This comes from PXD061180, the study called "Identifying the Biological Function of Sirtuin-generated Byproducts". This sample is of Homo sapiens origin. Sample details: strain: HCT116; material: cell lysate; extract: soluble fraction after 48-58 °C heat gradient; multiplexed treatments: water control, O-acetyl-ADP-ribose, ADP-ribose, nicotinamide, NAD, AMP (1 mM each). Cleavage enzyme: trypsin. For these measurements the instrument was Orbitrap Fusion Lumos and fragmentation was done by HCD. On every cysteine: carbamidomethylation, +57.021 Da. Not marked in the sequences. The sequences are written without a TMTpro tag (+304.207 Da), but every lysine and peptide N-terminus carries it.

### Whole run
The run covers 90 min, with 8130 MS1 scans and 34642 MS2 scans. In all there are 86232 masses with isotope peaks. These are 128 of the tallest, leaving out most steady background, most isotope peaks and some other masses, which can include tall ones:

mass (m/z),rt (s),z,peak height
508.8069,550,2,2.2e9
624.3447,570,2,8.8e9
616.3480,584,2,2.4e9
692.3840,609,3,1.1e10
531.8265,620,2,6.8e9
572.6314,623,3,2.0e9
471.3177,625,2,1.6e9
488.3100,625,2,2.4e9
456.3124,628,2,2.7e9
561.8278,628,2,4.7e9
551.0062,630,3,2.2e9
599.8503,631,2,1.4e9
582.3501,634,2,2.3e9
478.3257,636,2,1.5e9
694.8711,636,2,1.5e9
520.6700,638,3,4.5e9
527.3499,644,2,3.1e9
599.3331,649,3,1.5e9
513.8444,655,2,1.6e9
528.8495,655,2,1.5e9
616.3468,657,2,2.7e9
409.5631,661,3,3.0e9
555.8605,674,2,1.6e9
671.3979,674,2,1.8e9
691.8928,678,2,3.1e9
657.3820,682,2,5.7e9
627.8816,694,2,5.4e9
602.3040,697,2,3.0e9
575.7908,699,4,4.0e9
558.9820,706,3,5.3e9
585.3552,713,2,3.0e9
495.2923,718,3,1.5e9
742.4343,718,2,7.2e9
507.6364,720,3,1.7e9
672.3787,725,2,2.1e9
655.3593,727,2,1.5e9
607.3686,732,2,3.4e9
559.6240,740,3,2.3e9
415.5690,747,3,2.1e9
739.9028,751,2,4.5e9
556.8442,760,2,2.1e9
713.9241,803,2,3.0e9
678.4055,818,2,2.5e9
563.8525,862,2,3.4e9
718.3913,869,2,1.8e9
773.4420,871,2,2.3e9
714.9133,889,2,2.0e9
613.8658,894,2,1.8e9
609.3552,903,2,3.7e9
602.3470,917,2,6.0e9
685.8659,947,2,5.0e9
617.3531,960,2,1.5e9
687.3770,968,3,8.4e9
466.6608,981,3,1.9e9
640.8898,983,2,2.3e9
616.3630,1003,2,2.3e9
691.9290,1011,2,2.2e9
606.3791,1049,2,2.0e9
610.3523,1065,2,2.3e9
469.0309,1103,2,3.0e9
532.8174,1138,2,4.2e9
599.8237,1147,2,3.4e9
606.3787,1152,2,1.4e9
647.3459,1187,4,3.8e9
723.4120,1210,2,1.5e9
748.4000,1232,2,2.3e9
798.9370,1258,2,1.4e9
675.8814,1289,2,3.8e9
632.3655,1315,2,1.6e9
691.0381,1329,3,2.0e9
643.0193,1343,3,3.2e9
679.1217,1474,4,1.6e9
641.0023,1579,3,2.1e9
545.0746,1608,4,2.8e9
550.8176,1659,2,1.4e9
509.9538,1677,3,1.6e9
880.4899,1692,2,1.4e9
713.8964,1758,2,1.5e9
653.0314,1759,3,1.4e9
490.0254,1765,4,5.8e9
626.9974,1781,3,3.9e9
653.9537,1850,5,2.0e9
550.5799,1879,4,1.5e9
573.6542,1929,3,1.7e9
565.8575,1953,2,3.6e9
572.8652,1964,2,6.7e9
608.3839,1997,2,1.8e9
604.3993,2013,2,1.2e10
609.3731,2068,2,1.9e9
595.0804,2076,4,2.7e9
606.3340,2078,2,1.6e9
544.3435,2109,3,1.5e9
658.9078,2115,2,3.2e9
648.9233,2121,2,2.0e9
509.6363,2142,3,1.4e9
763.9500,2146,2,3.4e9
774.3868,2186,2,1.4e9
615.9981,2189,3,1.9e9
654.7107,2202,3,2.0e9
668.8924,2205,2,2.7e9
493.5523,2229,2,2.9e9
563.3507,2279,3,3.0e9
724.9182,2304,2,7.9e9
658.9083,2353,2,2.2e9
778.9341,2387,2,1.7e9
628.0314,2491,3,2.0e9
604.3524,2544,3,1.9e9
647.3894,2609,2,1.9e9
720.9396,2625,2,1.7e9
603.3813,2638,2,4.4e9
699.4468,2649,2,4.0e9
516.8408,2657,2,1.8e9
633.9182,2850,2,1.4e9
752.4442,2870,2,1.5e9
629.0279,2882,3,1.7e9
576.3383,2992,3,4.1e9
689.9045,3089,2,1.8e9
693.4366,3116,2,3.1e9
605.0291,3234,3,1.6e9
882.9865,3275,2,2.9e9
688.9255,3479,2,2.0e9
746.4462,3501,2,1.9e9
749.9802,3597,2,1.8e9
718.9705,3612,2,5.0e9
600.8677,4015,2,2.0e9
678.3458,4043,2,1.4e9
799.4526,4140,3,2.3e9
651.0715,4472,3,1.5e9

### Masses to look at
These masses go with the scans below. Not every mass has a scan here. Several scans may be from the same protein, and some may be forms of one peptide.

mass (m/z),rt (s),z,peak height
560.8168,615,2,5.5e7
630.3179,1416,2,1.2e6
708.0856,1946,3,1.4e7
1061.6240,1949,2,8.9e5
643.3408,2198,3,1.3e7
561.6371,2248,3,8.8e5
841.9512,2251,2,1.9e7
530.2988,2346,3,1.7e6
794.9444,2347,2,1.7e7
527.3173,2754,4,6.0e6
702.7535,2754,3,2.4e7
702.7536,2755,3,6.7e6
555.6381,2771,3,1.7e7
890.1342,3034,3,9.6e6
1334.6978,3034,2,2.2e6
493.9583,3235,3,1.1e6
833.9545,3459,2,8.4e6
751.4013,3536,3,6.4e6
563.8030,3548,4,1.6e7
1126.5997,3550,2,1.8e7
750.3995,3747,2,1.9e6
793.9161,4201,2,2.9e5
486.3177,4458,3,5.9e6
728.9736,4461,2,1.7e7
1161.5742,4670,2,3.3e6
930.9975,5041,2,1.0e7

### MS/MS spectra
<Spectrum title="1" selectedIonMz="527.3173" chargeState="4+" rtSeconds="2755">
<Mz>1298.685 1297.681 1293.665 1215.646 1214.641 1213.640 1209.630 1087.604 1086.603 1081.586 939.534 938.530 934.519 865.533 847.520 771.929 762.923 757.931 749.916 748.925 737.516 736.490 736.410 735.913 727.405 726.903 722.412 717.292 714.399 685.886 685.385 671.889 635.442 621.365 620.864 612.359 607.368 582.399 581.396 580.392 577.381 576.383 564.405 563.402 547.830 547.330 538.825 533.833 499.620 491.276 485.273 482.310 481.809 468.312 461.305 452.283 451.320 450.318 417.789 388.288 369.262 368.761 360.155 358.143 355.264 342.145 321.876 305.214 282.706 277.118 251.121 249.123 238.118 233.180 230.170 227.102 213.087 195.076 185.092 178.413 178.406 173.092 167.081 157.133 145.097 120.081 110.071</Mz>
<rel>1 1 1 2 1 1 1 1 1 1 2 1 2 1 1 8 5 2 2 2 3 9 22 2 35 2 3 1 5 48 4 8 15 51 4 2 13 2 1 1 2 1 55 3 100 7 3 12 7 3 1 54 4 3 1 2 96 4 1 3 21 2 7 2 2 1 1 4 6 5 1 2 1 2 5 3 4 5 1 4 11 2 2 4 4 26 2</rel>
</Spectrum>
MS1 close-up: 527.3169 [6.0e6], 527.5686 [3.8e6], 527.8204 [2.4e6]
Putative peptide: KPEMFETAIK (confidence 99%)
Matched peaks:
ion	m/z
F immonium	120.081
int. TA-CO	145.097
int. TA	173.092
int. PE	227.102
int. FE-CO	249.123
int. FE	277.118
y2 2+	282.706
cleaved tag	305.214
int. PEM	358.143
b1 2+	369.262
b2 2+	417.789
y1	451.320
b3 2+	482.310
b4-H2O 2+	538.825
b4 2+	547.830
y2	564.405
b5-H2O 2+	612.359
b5 2+	621.365
y3	635.442
b6 2+	685.886
b7-H2O 2+	727.405
b7 2+	736.410
y4	736.490
b1	737.516
b8-H2O 2+	762.923
b8 2+	771.929
y5-H2O	847.520
y5	865.533

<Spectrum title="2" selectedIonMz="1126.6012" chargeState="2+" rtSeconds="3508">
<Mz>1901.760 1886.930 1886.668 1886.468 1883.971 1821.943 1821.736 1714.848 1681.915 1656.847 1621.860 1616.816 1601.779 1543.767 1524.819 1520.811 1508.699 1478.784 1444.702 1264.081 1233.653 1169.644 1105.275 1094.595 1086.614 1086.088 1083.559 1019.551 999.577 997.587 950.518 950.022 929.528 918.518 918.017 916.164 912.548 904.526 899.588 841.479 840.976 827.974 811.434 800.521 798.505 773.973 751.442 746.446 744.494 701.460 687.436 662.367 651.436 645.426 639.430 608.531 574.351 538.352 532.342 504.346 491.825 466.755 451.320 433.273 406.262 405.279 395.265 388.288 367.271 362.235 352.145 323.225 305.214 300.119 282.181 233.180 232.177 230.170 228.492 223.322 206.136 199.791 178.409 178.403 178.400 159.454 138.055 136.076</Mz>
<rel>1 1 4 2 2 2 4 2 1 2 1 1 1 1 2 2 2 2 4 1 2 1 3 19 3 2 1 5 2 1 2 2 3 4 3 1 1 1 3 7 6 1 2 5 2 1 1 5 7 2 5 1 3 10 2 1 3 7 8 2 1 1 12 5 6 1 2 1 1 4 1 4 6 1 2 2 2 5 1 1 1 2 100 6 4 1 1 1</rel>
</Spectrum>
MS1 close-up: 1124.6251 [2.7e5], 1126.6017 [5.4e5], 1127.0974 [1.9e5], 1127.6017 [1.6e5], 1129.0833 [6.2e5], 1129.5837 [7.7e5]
Putative peptide: GAVLVCDM[+15.9949]SSNFLSK (confidence 99%)
Matched peaks:
ion	m/z
cleaved tag	305.214
b1	362.235
a2	405.279
b2	433.273
y1	451.320
a3	504.346
b3	532.342
y2	538.352
b4	645.426
y3	651.436
b5	744.494
y4	798.505
b6	904.526
y5	912.548
y6	999.577
b7	1019.551
y7	1086.614
precursor-CH4SO 2+	1094.595
y8-CH4SO	1169.644
y8	1233.653
y10-CH4SO	1444.702
y10	1508.699
y11-CH4SO	1543.767
b13	1714.848

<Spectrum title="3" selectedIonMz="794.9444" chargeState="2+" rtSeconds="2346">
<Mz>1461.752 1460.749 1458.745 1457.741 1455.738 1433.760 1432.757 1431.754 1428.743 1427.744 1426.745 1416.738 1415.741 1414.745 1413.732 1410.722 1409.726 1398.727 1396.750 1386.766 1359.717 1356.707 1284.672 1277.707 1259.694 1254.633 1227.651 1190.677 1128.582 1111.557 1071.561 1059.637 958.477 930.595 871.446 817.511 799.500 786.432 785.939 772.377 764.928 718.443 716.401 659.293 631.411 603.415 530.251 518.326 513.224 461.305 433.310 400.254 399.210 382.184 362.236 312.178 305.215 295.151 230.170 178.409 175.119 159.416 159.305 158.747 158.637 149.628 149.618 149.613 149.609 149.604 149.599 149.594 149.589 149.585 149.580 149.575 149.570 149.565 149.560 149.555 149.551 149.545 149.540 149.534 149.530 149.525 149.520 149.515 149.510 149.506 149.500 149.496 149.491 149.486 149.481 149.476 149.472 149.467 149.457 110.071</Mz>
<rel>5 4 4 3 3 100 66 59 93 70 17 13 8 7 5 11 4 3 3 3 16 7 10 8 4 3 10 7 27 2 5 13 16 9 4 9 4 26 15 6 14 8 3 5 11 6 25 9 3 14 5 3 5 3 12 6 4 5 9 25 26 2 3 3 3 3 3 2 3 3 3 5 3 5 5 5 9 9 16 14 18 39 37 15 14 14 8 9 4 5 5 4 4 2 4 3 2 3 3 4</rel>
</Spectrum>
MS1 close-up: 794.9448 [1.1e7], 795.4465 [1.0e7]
Putative peptide: GVGISVLEMSHR (confidence 99%)
Matched peaks:
ion	m/z
H immonium	110.071
y1	175.119
y2-NH3	295.151
cleaved tag	305.215
y2	312.178
b1	362.236
y3-NH3	382.184
y3	399.210
a2	433.310
b2	461.305
y4-NH3	513.224
b3	518.326
y4	530.251
a4	603.415
b4	631.411
y5	659.293
b5	718.443
y6	772.377
precursor-H2O 2+	785.939
precursor-NH3 2+	786.432
b6-H2O	799.500
b6	817.511
y7	871.446
b7	930.595
y8	958.477
b8	1059.637
y9	1071.561
y10-NH3	1111.557
y10	1128.582
b9	1190.677
y11	1227.651
b10-H2O	1259.694
b10	1277.707
b11-H2O	1396.750

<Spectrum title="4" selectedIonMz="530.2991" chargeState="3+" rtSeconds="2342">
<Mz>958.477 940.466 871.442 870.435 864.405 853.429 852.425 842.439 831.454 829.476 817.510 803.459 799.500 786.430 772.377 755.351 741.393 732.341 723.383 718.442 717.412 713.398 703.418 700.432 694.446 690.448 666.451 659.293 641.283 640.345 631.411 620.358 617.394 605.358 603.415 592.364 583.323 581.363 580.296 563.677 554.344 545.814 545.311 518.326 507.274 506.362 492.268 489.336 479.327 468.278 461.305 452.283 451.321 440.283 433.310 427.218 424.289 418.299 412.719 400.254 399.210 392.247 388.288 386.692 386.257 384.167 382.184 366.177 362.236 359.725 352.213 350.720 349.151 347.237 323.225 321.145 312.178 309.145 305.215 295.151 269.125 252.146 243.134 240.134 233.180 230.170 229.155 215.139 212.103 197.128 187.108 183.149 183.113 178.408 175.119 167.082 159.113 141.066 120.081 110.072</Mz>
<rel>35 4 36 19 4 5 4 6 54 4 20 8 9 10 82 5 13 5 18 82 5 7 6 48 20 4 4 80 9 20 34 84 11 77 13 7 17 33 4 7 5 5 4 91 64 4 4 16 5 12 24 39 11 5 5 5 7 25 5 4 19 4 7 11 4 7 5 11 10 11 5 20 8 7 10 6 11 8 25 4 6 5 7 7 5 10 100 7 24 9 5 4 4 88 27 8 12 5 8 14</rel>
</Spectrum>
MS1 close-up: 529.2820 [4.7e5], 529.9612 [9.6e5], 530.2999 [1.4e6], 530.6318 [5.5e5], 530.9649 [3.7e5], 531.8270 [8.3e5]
The same neutral mass as scan 3, in a different charge state and at about the same time. Recurring here: that scan's b6, y1, y2, y3, y5, y6, y7 and y8.
Putative peptide: GVGISVLEMSHR (confidence 99%)
Matched peaks:
ion	m/z
H immonium	110.072
y1	175.119
y2-NH3	295.151
cleaved tag	305.215
y2	312.178
y5-H2O 2+	321.145
b1	362.236
y3-NH3	382.184
y6 2+	386.692
y3	399.210
y7-H2O 2+	427.218
a2	433.310
b2	461.305
b3	518.326
a4	603.415
b4	631.411
y5-H2O	641.283
y5	659.293
a5	690.448
b5-H2O	700.432
b5	718.442
y6-NH3	755.351
y6	772.377
b6-H2O	799.500
b6	817.510
y7-H2O	853.429
y7	871.442
y8-H2O	940.466
y8	958.477

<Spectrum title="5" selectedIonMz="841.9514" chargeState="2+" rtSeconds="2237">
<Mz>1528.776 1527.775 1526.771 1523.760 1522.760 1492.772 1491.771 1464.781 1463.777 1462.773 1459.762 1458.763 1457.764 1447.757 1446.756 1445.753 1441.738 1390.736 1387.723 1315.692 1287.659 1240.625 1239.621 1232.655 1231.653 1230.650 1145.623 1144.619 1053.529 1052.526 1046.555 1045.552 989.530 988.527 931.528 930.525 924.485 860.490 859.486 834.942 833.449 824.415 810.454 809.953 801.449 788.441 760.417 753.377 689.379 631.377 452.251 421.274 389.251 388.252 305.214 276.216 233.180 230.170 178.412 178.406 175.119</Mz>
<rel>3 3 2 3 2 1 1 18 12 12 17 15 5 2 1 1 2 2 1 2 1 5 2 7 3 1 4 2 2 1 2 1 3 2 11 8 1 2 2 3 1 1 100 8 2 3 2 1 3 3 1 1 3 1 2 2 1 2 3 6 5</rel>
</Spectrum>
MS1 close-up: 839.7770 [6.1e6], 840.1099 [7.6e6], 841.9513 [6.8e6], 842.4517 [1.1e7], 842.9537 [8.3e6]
Putative peptide: M[+15.9949]SVDAVEIETLR (confidence 90%)
Matched peaks:
ion	m/z
y1	175.119
cleaved tag	305.214
y3	389.251
b1	452.251
y5	631.377
b4-CH4SO	689.379
b4	753.377
y6	760.417
precursor-CH4SO 2+	809.953
b5	824.415
y7	859.486
y7 isotope	860.490
y8	930.525
b7-CH4SO	988.527
b7-CH4SO isotope	989.530
y9	1045.552
b7	1052.526
y10	1144.619
b9-CH4SO	1230.650
y11	1231.653

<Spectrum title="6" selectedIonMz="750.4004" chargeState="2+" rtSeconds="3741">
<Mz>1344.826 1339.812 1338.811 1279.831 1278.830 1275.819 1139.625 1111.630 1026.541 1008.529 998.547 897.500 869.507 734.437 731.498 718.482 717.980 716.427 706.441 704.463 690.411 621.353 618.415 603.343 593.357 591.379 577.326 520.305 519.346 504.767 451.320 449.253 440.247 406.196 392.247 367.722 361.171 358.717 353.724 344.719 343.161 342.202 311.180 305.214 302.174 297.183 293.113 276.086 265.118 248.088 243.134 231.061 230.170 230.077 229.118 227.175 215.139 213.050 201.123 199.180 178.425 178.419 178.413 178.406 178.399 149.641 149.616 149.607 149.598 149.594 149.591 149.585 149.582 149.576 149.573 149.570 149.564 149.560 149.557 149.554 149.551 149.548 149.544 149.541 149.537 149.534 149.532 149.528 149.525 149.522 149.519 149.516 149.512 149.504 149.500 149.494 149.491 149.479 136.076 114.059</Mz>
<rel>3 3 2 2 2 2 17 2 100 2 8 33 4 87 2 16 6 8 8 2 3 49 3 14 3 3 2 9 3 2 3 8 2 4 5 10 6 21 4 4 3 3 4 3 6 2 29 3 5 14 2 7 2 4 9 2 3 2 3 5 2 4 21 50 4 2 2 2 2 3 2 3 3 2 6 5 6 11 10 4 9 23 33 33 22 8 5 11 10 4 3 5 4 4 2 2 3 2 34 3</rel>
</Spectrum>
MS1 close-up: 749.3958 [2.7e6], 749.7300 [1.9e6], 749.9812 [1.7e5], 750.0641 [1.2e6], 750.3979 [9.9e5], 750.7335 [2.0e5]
Putative peptide: SQTIYEIIDN (confidence 99%)
Matched peaks:
ion	m/z
Y immonium	136.076
int. II-CO	199.180
int. ID-CO	201.123
int. TI	215.139
int. II	227.175
int. ID	229.118
y2-H2O	230.077
y2-NH3	231.061
int. EI	243.134
y2	248.088
int. YE-CO	265.118
int. YE	293.113
cleaved tag	305.214
int. IID	342.202
y3-H2O	343.161
y3	361.171
b1	392.247
int. IYE	406.196
b2	520.305
a3	593.357
b3-H2O	603.343
b3	621.353
a4	706.441
b4-H2O	716.427
b4	734.437
a5	869.507
b5	897.500
a6	998.547
b6-H2O	1008.529
b6	1026.541
a7	1111.630
b7	1139.625

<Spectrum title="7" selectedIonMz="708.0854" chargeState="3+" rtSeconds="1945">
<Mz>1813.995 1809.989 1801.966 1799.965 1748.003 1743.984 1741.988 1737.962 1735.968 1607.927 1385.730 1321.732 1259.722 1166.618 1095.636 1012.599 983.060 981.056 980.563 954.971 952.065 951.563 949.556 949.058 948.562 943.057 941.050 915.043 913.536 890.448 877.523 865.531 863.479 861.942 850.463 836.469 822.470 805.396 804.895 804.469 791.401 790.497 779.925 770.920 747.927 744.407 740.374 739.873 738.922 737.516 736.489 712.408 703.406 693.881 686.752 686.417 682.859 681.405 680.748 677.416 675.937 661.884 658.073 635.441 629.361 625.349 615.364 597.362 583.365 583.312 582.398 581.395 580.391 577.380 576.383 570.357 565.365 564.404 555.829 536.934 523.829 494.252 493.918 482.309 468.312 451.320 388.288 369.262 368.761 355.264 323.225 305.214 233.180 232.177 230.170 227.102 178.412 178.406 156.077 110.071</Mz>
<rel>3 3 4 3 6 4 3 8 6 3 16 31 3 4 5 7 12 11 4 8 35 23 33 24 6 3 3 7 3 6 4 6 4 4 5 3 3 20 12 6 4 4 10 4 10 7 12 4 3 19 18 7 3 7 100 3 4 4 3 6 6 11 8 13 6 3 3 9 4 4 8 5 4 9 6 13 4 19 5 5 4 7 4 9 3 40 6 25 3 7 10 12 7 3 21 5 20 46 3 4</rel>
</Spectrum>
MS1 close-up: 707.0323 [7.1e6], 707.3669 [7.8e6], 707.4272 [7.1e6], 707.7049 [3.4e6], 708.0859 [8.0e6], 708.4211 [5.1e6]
Relative to scan 1, the neutral mass is about 15.99 Da heavier. Recurring here: scan 1's b1, b1 2+, b3 2+, y1, y2, y3, y4 and y5. Moved by the same mass, divided by the ion's charge: scan 1's b4 2+ to 555.829, b5 2+ to 629.361, b6 2+ to 693.881, b7 2+ to 744.407, b8 2+ to 779.925.
Putative peptide: KPEM[+15.9949]FETAIK (confidence 99%)
Matched peaks:
ion	m/z
cleaved tag	305.214
b1 2+	369.262
y1	451.320
b3 2+	482.309
b4 2+	555.829
y2	564.404
b5 2+	629.361
y3	635.441
precursor-CH4SO 3+	686.752
b6 2+	693.881
y4	736.489
b1	737.516
b7 2+	744.407
b8-H2O 2+	770.920
b8 2+	779.925
b9 2+	836.469
y5	865.531
y6	1012.599
y7-CH4SO	1095.636
y9-CH4SO	1321.732
y9	1385.730
b9-CH4SO	1607.927

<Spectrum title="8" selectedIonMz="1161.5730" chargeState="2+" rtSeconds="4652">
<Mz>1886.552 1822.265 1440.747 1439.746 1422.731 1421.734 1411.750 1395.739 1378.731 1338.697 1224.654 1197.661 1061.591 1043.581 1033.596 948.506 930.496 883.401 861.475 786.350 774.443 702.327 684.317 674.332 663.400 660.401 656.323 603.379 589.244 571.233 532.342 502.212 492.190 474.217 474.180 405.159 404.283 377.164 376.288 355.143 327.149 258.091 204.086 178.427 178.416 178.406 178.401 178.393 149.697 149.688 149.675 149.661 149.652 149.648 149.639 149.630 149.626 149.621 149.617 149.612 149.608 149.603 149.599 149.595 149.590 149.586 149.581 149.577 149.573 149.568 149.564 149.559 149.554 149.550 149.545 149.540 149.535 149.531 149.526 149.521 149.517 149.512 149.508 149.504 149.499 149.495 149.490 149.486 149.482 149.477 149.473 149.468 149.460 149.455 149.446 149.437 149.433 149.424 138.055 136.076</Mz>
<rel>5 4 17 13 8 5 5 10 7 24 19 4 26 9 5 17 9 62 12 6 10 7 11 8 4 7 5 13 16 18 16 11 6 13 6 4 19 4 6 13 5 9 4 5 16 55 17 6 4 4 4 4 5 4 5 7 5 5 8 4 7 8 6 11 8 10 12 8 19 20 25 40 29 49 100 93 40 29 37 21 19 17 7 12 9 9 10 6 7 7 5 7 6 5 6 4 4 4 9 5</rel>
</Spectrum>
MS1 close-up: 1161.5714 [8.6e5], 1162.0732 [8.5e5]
Putative peptide: VQAGNSSLYNTPPCFSIY (confidence 99%)
Matched peaks:
ion	m/z
Y immonium	136.076
int. PPC	355.143
a1	376.288
b1	404.283
int. PCF	405.159
int. PCFS	492.190
int. PPCF	502.212
b2	532.342
int. PPCFS	589.244
b3	603.379
b4	660.401
int. PPCFSI	702.327
b5	774.443
y6	786.350
b6	861.475
y7	883.401
b7-H2O	930.496
b7	948.506
a8	1033.596
b8-H2O	1043.581
b8	1061.591
b9	1224.654
b10	1338.697
a11	1411.750
b11-H2O	1421.734
b11-NH3	1422.731
b11	1439.746
b11 isotope	1440.747

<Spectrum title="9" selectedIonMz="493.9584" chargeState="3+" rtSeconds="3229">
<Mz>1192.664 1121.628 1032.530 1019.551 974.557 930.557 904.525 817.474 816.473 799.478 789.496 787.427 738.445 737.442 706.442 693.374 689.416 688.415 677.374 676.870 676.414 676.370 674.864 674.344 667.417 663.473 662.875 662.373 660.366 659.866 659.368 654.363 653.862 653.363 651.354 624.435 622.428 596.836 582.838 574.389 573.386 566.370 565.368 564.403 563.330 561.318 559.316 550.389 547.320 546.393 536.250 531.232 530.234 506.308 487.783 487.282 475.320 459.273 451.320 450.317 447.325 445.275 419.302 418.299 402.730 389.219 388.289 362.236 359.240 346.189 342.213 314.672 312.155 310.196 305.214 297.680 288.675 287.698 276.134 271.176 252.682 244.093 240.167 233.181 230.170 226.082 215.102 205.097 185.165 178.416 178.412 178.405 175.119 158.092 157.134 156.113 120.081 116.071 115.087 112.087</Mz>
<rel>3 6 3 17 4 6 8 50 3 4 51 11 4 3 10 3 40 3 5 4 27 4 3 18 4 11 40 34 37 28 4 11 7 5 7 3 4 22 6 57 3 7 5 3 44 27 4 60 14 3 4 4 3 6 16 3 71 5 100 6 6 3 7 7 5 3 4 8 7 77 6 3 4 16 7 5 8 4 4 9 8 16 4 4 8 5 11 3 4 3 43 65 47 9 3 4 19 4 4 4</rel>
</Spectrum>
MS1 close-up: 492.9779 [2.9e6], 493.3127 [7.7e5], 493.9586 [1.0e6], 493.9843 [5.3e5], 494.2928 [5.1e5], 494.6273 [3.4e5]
Putative peptide: RDDLLGFALR (confidence 99%)
Matched peaks:
ion	m/z
R-NH3 immonium	112.087
F immonium	120.081
y1-NH3	158.092
y1	175.119
y2-NH3	271.176
int. GFA	276.134
b2 2+	288.675
cleaved tag	305.214
y3-NH3	342.213
b3 2+	346.189
y3	359.240
int. LGFA	389.219
b4 2+	402.730
b5 2+	459.273
b6 2+	487.783
y4	506.308
b2-NH3	559.316
b7 2+	561.318
y5	563.330
b8 2+	596.836
b3-NH3	674.344
y6	676.414
b4-NH3	787.427
y7	789.496
y8	904.525
b6	974.557
y9	1019.551
b7	1121.628
b8	1192.664

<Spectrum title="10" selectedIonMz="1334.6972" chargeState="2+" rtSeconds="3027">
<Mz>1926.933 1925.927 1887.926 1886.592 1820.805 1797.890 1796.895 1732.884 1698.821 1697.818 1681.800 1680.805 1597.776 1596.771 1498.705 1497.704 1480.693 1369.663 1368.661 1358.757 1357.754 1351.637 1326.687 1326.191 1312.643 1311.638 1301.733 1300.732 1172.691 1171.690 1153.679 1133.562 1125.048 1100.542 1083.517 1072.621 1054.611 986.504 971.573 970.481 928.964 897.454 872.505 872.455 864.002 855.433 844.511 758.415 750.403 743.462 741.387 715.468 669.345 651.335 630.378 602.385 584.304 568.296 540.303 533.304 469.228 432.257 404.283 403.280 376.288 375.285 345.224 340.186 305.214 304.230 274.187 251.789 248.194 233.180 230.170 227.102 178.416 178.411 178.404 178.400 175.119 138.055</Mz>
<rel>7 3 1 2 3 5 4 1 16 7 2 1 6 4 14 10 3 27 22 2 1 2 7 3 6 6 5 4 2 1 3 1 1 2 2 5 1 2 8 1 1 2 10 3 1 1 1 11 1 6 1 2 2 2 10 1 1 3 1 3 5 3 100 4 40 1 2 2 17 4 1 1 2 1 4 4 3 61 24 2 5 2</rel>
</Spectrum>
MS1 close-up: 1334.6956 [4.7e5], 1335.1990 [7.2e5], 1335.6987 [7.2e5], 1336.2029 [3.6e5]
Putative peptide: VPEIEVTVEGPNNNNPQTSAVR (confidence 99%)
Matched peaks:
ion	m/z
y1	175.119
int. PE	227.102
y2	274.187
cleaved tag	305.214
int. PEI	340.186
y3	345.224
a1	376.288
b1	404.283
y4	432.257
int. PEIE	469.228
y5	533.304
int. PEIEV	568.296
int. PQTSAV	584.304
a3	602.385
b3	630.378
int. PEIEVT	669.345
a4	715.468
y7-NH3	741.387
b4	743.462
y7	758.415
a5	844.511
y8-NH3	855.433
y8	872.455
b5	872.505
b6	971.573
y9	986.504
b7-H2O	1054.611
b7	1072.621
y10-NH3	1083.517
y10	1100.542
b8-H2O	1153.679
b8	1171.690
b8 isotope	1172.691
b9	1300.732
b9 isotope	1301.733
y12	1311.638
y12 isotope	1312.643
precursor-NH3 2+	1326.191
precursor-NH3 2+ isotope	1326.687
y13-NH3	1351.637
b10	1357.754
b10 isotope	1358.757
y13	1368.661
y13 isotope	1369.663
y14	1497.704
y14 isotope	1498.705
y15	1596.771
y15 isotope	1597.776
y16-NH3	1680.805
y16-NH3 isotope	1681.800
y16	1697.818
y17	1796.895
y17 isotope	1797.890
y18	1925.927

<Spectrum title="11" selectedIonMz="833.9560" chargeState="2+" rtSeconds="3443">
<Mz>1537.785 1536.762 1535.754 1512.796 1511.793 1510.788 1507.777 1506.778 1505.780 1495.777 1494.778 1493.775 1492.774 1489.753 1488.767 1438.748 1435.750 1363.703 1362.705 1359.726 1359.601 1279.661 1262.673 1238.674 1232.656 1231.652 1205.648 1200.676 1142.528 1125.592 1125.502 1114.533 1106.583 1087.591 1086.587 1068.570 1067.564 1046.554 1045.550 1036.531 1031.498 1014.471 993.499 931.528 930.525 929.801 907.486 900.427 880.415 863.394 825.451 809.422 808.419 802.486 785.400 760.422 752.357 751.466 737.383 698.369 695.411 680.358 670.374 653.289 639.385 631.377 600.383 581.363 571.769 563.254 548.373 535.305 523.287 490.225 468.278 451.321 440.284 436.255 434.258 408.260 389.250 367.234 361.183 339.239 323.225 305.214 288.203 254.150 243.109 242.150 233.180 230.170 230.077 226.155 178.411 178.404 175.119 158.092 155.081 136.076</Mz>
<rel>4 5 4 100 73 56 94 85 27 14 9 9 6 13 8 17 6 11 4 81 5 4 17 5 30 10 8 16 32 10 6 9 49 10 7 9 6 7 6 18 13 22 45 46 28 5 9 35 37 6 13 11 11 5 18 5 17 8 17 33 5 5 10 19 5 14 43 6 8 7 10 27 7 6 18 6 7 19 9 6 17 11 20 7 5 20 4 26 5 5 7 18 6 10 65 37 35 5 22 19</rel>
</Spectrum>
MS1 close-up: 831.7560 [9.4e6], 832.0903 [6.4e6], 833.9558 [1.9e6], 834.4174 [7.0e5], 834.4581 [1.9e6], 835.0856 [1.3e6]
Against scan 5, the neutral mass is about 15.99 Da lighter. The peaks in common include scan 5's y1, y3, y5, y6, y8, y9 and y11. Moved by the same mass: that scan's b1 to 436.255, b4 to 737.383, b5 to 808.419, b7 to 1036.531.
Putative peptide: MSVDAVEIETLR (confidence 90%)
Matched peaks:
ion	m/z
y1-NH3	158.092
y1	175.119
y2	288.203
cleaved tag	305.214
y3	389.250
a1	408.260
b1	436.255
b2	523.287
y5	631.377
b4	737.383
y6	760.422
b5	808.419
b5 isotope	809.422
b6	907.486
y8	930.525
b7	1036.531
y9	1045.550
y9 isotope	1046.554
y11	1231.652

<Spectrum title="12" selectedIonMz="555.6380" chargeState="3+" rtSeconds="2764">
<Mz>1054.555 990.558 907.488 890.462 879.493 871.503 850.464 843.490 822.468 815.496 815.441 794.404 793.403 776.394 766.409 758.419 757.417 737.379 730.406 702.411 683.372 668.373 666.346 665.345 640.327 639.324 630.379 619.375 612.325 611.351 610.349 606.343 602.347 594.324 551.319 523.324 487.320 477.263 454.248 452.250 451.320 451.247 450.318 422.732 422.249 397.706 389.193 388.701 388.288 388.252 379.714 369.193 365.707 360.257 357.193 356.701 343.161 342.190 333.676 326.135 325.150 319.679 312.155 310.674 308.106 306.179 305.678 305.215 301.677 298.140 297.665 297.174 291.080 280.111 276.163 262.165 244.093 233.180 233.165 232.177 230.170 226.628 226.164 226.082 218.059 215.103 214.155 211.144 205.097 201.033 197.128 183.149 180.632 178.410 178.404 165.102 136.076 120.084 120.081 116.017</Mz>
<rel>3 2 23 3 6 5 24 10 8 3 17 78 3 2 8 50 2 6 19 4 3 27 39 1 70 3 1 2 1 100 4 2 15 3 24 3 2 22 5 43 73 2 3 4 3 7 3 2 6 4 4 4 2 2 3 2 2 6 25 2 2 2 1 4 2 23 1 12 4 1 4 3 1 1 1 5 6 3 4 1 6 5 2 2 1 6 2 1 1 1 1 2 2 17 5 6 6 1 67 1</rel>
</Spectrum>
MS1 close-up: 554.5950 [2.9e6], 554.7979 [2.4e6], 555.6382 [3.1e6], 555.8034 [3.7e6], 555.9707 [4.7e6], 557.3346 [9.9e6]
Putative peptide: M[+15.9949]VDQLFCK (confidence 99%)
Matched peaks:
ion	m/z
F immonium	120.081
int. VD	215.103
y1 2+	226.164
int. DQ	244.093
int. FC-CO	280.111
y2-NH3 2+	297.665
cleaved tag	305.215
y2 2+	306.179
int. FC	308.106
int. VDQ	343.161
y3 2+	379.714
y1	451.320
b1	452.250
b2-CH4SO	487.320
a2	523.324
b2	551.319
y2-NH3	594.324
b3-CH4SO	602.347
y2	611.351
b3	666.346
b4-CH4SO	730.406
y3	758.419
a4	766.409
b4-H2O	776.394
b4	794.404
b5-CH4SO	843.490
y4	871.503
a5	879.493
b5-NH3	890.462
b5	907.488
b6-CH4SO	990.558
b6	1054.555

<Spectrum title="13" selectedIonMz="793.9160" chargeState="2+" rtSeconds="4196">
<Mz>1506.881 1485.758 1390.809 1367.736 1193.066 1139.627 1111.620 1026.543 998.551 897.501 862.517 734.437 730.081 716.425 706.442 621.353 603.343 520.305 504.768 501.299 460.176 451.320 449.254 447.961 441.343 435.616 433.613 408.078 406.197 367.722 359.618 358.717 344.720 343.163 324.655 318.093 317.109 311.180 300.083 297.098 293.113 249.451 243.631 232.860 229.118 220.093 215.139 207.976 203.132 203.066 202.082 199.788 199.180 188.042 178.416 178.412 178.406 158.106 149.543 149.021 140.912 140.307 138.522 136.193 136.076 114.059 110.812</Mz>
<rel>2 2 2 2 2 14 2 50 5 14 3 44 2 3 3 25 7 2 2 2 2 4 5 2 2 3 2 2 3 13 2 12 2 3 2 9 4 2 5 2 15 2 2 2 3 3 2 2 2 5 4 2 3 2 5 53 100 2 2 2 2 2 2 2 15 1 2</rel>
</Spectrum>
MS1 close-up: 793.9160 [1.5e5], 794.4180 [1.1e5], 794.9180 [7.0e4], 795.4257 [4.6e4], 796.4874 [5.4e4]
Relative to scan 6, the neutral mass is about 87.03 Da heavier. Shared peaks include that scan's b2, b3, b4, b5, b6 and b7.
Putative peptide: SQTIYEIIDNS (confidence 99%)
Matched peaks:
ion	m/z
Y immonium	136.076
y2-H2O	202.082
y2-NH3	203.066
y2	220.093
y3-H2O	317.109
y3-NH3	318.093
int. IDN	343.163
int. IYE	406.197
b2	520.305
b3-H2O	603.343
b3	621.353
a4	706.442
b4-H2O	716.425
b4	734.437
b5	897.501
a6	998.551
b6	1026.543
b7	1139.627
b9	1367.736

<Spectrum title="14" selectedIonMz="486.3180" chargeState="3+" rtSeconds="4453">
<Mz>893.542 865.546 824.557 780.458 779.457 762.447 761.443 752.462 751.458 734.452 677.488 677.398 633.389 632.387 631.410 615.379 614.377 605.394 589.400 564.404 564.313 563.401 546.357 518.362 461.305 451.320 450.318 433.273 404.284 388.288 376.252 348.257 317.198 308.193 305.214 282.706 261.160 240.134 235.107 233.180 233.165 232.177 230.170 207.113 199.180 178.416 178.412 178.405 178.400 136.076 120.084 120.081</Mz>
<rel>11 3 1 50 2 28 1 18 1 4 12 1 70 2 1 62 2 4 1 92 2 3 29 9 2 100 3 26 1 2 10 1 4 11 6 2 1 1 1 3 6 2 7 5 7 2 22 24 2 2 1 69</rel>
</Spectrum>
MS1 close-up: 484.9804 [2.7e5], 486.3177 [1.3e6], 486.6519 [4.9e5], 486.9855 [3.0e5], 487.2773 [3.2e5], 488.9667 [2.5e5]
Putative peptide: AGISFIIK (confidence 95%)
Matched peaks:
ion	m/z
F immonium	120.081
int. SF-CO	207.113
int. FI-CO	233.165
int. SF	235.107
int. FI	261.160
y2 2+	282.706
cleaved tag	305.214
a1	348.257
b1	376.252
b2	433.273
y1	451.320
a3	518.362
b3	546.357
y2	564.404
a4	605.394
b4-H2O	615.379
b4	633.389
y3	677.488
a5	752.462
b5-H2O	762.447
b5	780.458
y4	824.557
a6	865.546
b6	893.542

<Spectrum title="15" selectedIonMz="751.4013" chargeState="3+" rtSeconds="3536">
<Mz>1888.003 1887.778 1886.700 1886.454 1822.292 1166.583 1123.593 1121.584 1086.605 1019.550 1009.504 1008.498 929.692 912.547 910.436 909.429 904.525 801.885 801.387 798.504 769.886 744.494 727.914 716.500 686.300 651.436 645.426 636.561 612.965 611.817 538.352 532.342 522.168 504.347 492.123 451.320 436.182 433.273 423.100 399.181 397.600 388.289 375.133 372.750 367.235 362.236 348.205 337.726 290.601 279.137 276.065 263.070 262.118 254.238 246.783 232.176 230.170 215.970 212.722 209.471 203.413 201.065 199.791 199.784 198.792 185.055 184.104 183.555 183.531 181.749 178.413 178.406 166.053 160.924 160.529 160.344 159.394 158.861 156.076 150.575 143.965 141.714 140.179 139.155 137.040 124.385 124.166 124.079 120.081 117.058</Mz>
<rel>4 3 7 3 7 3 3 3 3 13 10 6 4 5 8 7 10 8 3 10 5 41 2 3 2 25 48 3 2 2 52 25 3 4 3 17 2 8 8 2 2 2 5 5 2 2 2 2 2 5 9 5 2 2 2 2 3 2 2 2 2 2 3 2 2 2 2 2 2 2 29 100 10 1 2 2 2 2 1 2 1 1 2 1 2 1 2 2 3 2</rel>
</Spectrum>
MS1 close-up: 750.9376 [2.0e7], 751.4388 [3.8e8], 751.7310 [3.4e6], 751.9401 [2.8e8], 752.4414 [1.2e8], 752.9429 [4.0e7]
The same neutral mass as scan 2, at another charge and at about the same time. The peaks in common include that scan's b6, b7, y1, y2, y3, y4, y5 and y7.
Putative peptide: GAVLVCDM[+15.9949]SSNFLSK (confidence 99%)
Matched peaks:
ion	m/z
F immonium	120.081
int. NF	262.118
int. DM[+15.9949]	263.070
int. CD	276.065
b1	362.236
int. VCD	375.133
int. CDM[+15.9949]	423.100
b2	433.273
int. SSNF	436.182
y1	451.320
a3	504.347
int. VCDM[+15.9949]	522.168
b3	532.342
y2	538.352
b4	645.426
y3	651.436
a5	716.500
b5	744.494
y4	798.504
b6	904.525
y5	912.547
b7	1019.550
y7	1086.605
b8	1166.583

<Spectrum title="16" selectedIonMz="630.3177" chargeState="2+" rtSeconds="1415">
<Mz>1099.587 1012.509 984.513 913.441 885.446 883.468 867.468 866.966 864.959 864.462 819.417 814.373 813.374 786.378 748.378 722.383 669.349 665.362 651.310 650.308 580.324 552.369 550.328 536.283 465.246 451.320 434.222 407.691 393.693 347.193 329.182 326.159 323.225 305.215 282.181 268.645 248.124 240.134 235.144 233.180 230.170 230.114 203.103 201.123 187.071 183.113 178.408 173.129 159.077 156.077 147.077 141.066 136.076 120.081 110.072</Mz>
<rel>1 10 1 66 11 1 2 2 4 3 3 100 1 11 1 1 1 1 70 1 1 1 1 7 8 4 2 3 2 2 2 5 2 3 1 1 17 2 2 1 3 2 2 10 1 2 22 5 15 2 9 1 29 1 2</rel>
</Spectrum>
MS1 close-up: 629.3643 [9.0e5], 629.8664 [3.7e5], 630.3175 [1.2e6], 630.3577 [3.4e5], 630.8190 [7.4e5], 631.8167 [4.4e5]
Putative peptide: CADYVVTGA (confidence 99%)
Matched peaks:
ion	m/z
Y immonium	136.076
int. TG-H2O	141.066
y2	147.077
int. TG	159.077
int. VT-CO	173.129
int. VT-H2O	183.113
int. AD	187.071
int. VT	201.123
y3-H2O	230.114
y3	248.124
cleaved tag	305.215
y4-H2O	329.182
y4	347.193
b1	465.246
b2	536.283
b3	651.310
a4	786.378
b4	814.373
a5	885.446
b5	913.441
a6	984.513
b6	1012.509

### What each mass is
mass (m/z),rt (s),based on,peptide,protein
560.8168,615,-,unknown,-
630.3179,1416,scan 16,CADYVVTGA,PSAT1
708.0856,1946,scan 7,KPEM[+15.9949]FETAIK,GTF2I
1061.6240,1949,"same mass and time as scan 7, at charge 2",KPEM[+15.9949]FETAIK,GTF2I
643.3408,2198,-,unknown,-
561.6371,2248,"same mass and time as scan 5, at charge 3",M[+15.9949]SVDAVEIETLR,GTF2I
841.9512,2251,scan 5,M[+15.9949]SVDAVEIETLR,GTF2I
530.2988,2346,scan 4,GVGISVLEMSHR,PSAT1
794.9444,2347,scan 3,GVGISVLEMSHR,PSAT1
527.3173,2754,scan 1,KPEMFETAIK,GTF2I
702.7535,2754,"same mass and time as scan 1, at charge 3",KPEMFETAIK,GTF2I
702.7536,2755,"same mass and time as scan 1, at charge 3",KPEMFETAIK,GTF2I
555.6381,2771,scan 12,M[+15.9949]VDQLFCK,GTF2I
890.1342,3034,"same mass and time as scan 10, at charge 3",VPEIEVTVEGPNNNNPQTSAVR,GTF2I
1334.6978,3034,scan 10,VPEIEVTVEGPNNNNPQTSAVR,GTF2I
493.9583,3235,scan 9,RDDLLGFALR,PSAT1
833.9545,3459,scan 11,MSVDAVEIETLR,GTF2I
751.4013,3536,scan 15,GAVLVCDM[+15.9949]SSNFLSK,PSAT1
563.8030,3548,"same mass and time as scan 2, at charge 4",GAVLVCDM[+15.9949]SSNFLSK,PSAT1
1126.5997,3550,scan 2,GAVLVCDM[+15.9949]SSNFLSK,PSAT1
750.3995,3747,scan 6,SQTIYEIIDN,PSAT1
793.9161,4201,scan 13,SQTIYEIIDNS,PSAT1
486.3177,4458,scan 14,AGISFIIK,GTF2I
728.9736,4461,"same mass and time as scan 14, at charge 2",AGISFIIK,GTF2I
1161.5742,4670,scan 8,VQAGNSSLYNTPPCFSIY,PSAT1
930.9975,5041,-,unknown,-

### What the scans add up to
- Scans 1, 5, 7, 10, 11, 12 and 14: 5 peptides of General transcription factor II-I (GTF2I, P78347). These scans cover residues 102-113, 178-185, 469-476, 681-702 and 807-816 of its 998 residues.
- Scans 2, 3, 4, 6, 8, 9, 13, 15 and 16: 7 peptides of Phosphoserine aminotransferase (PSAT1, Q9Y617). These scans cover residues 34-45, 98-106, 170-184, 213-222, 232-249 and 275-285 of its 370 residues.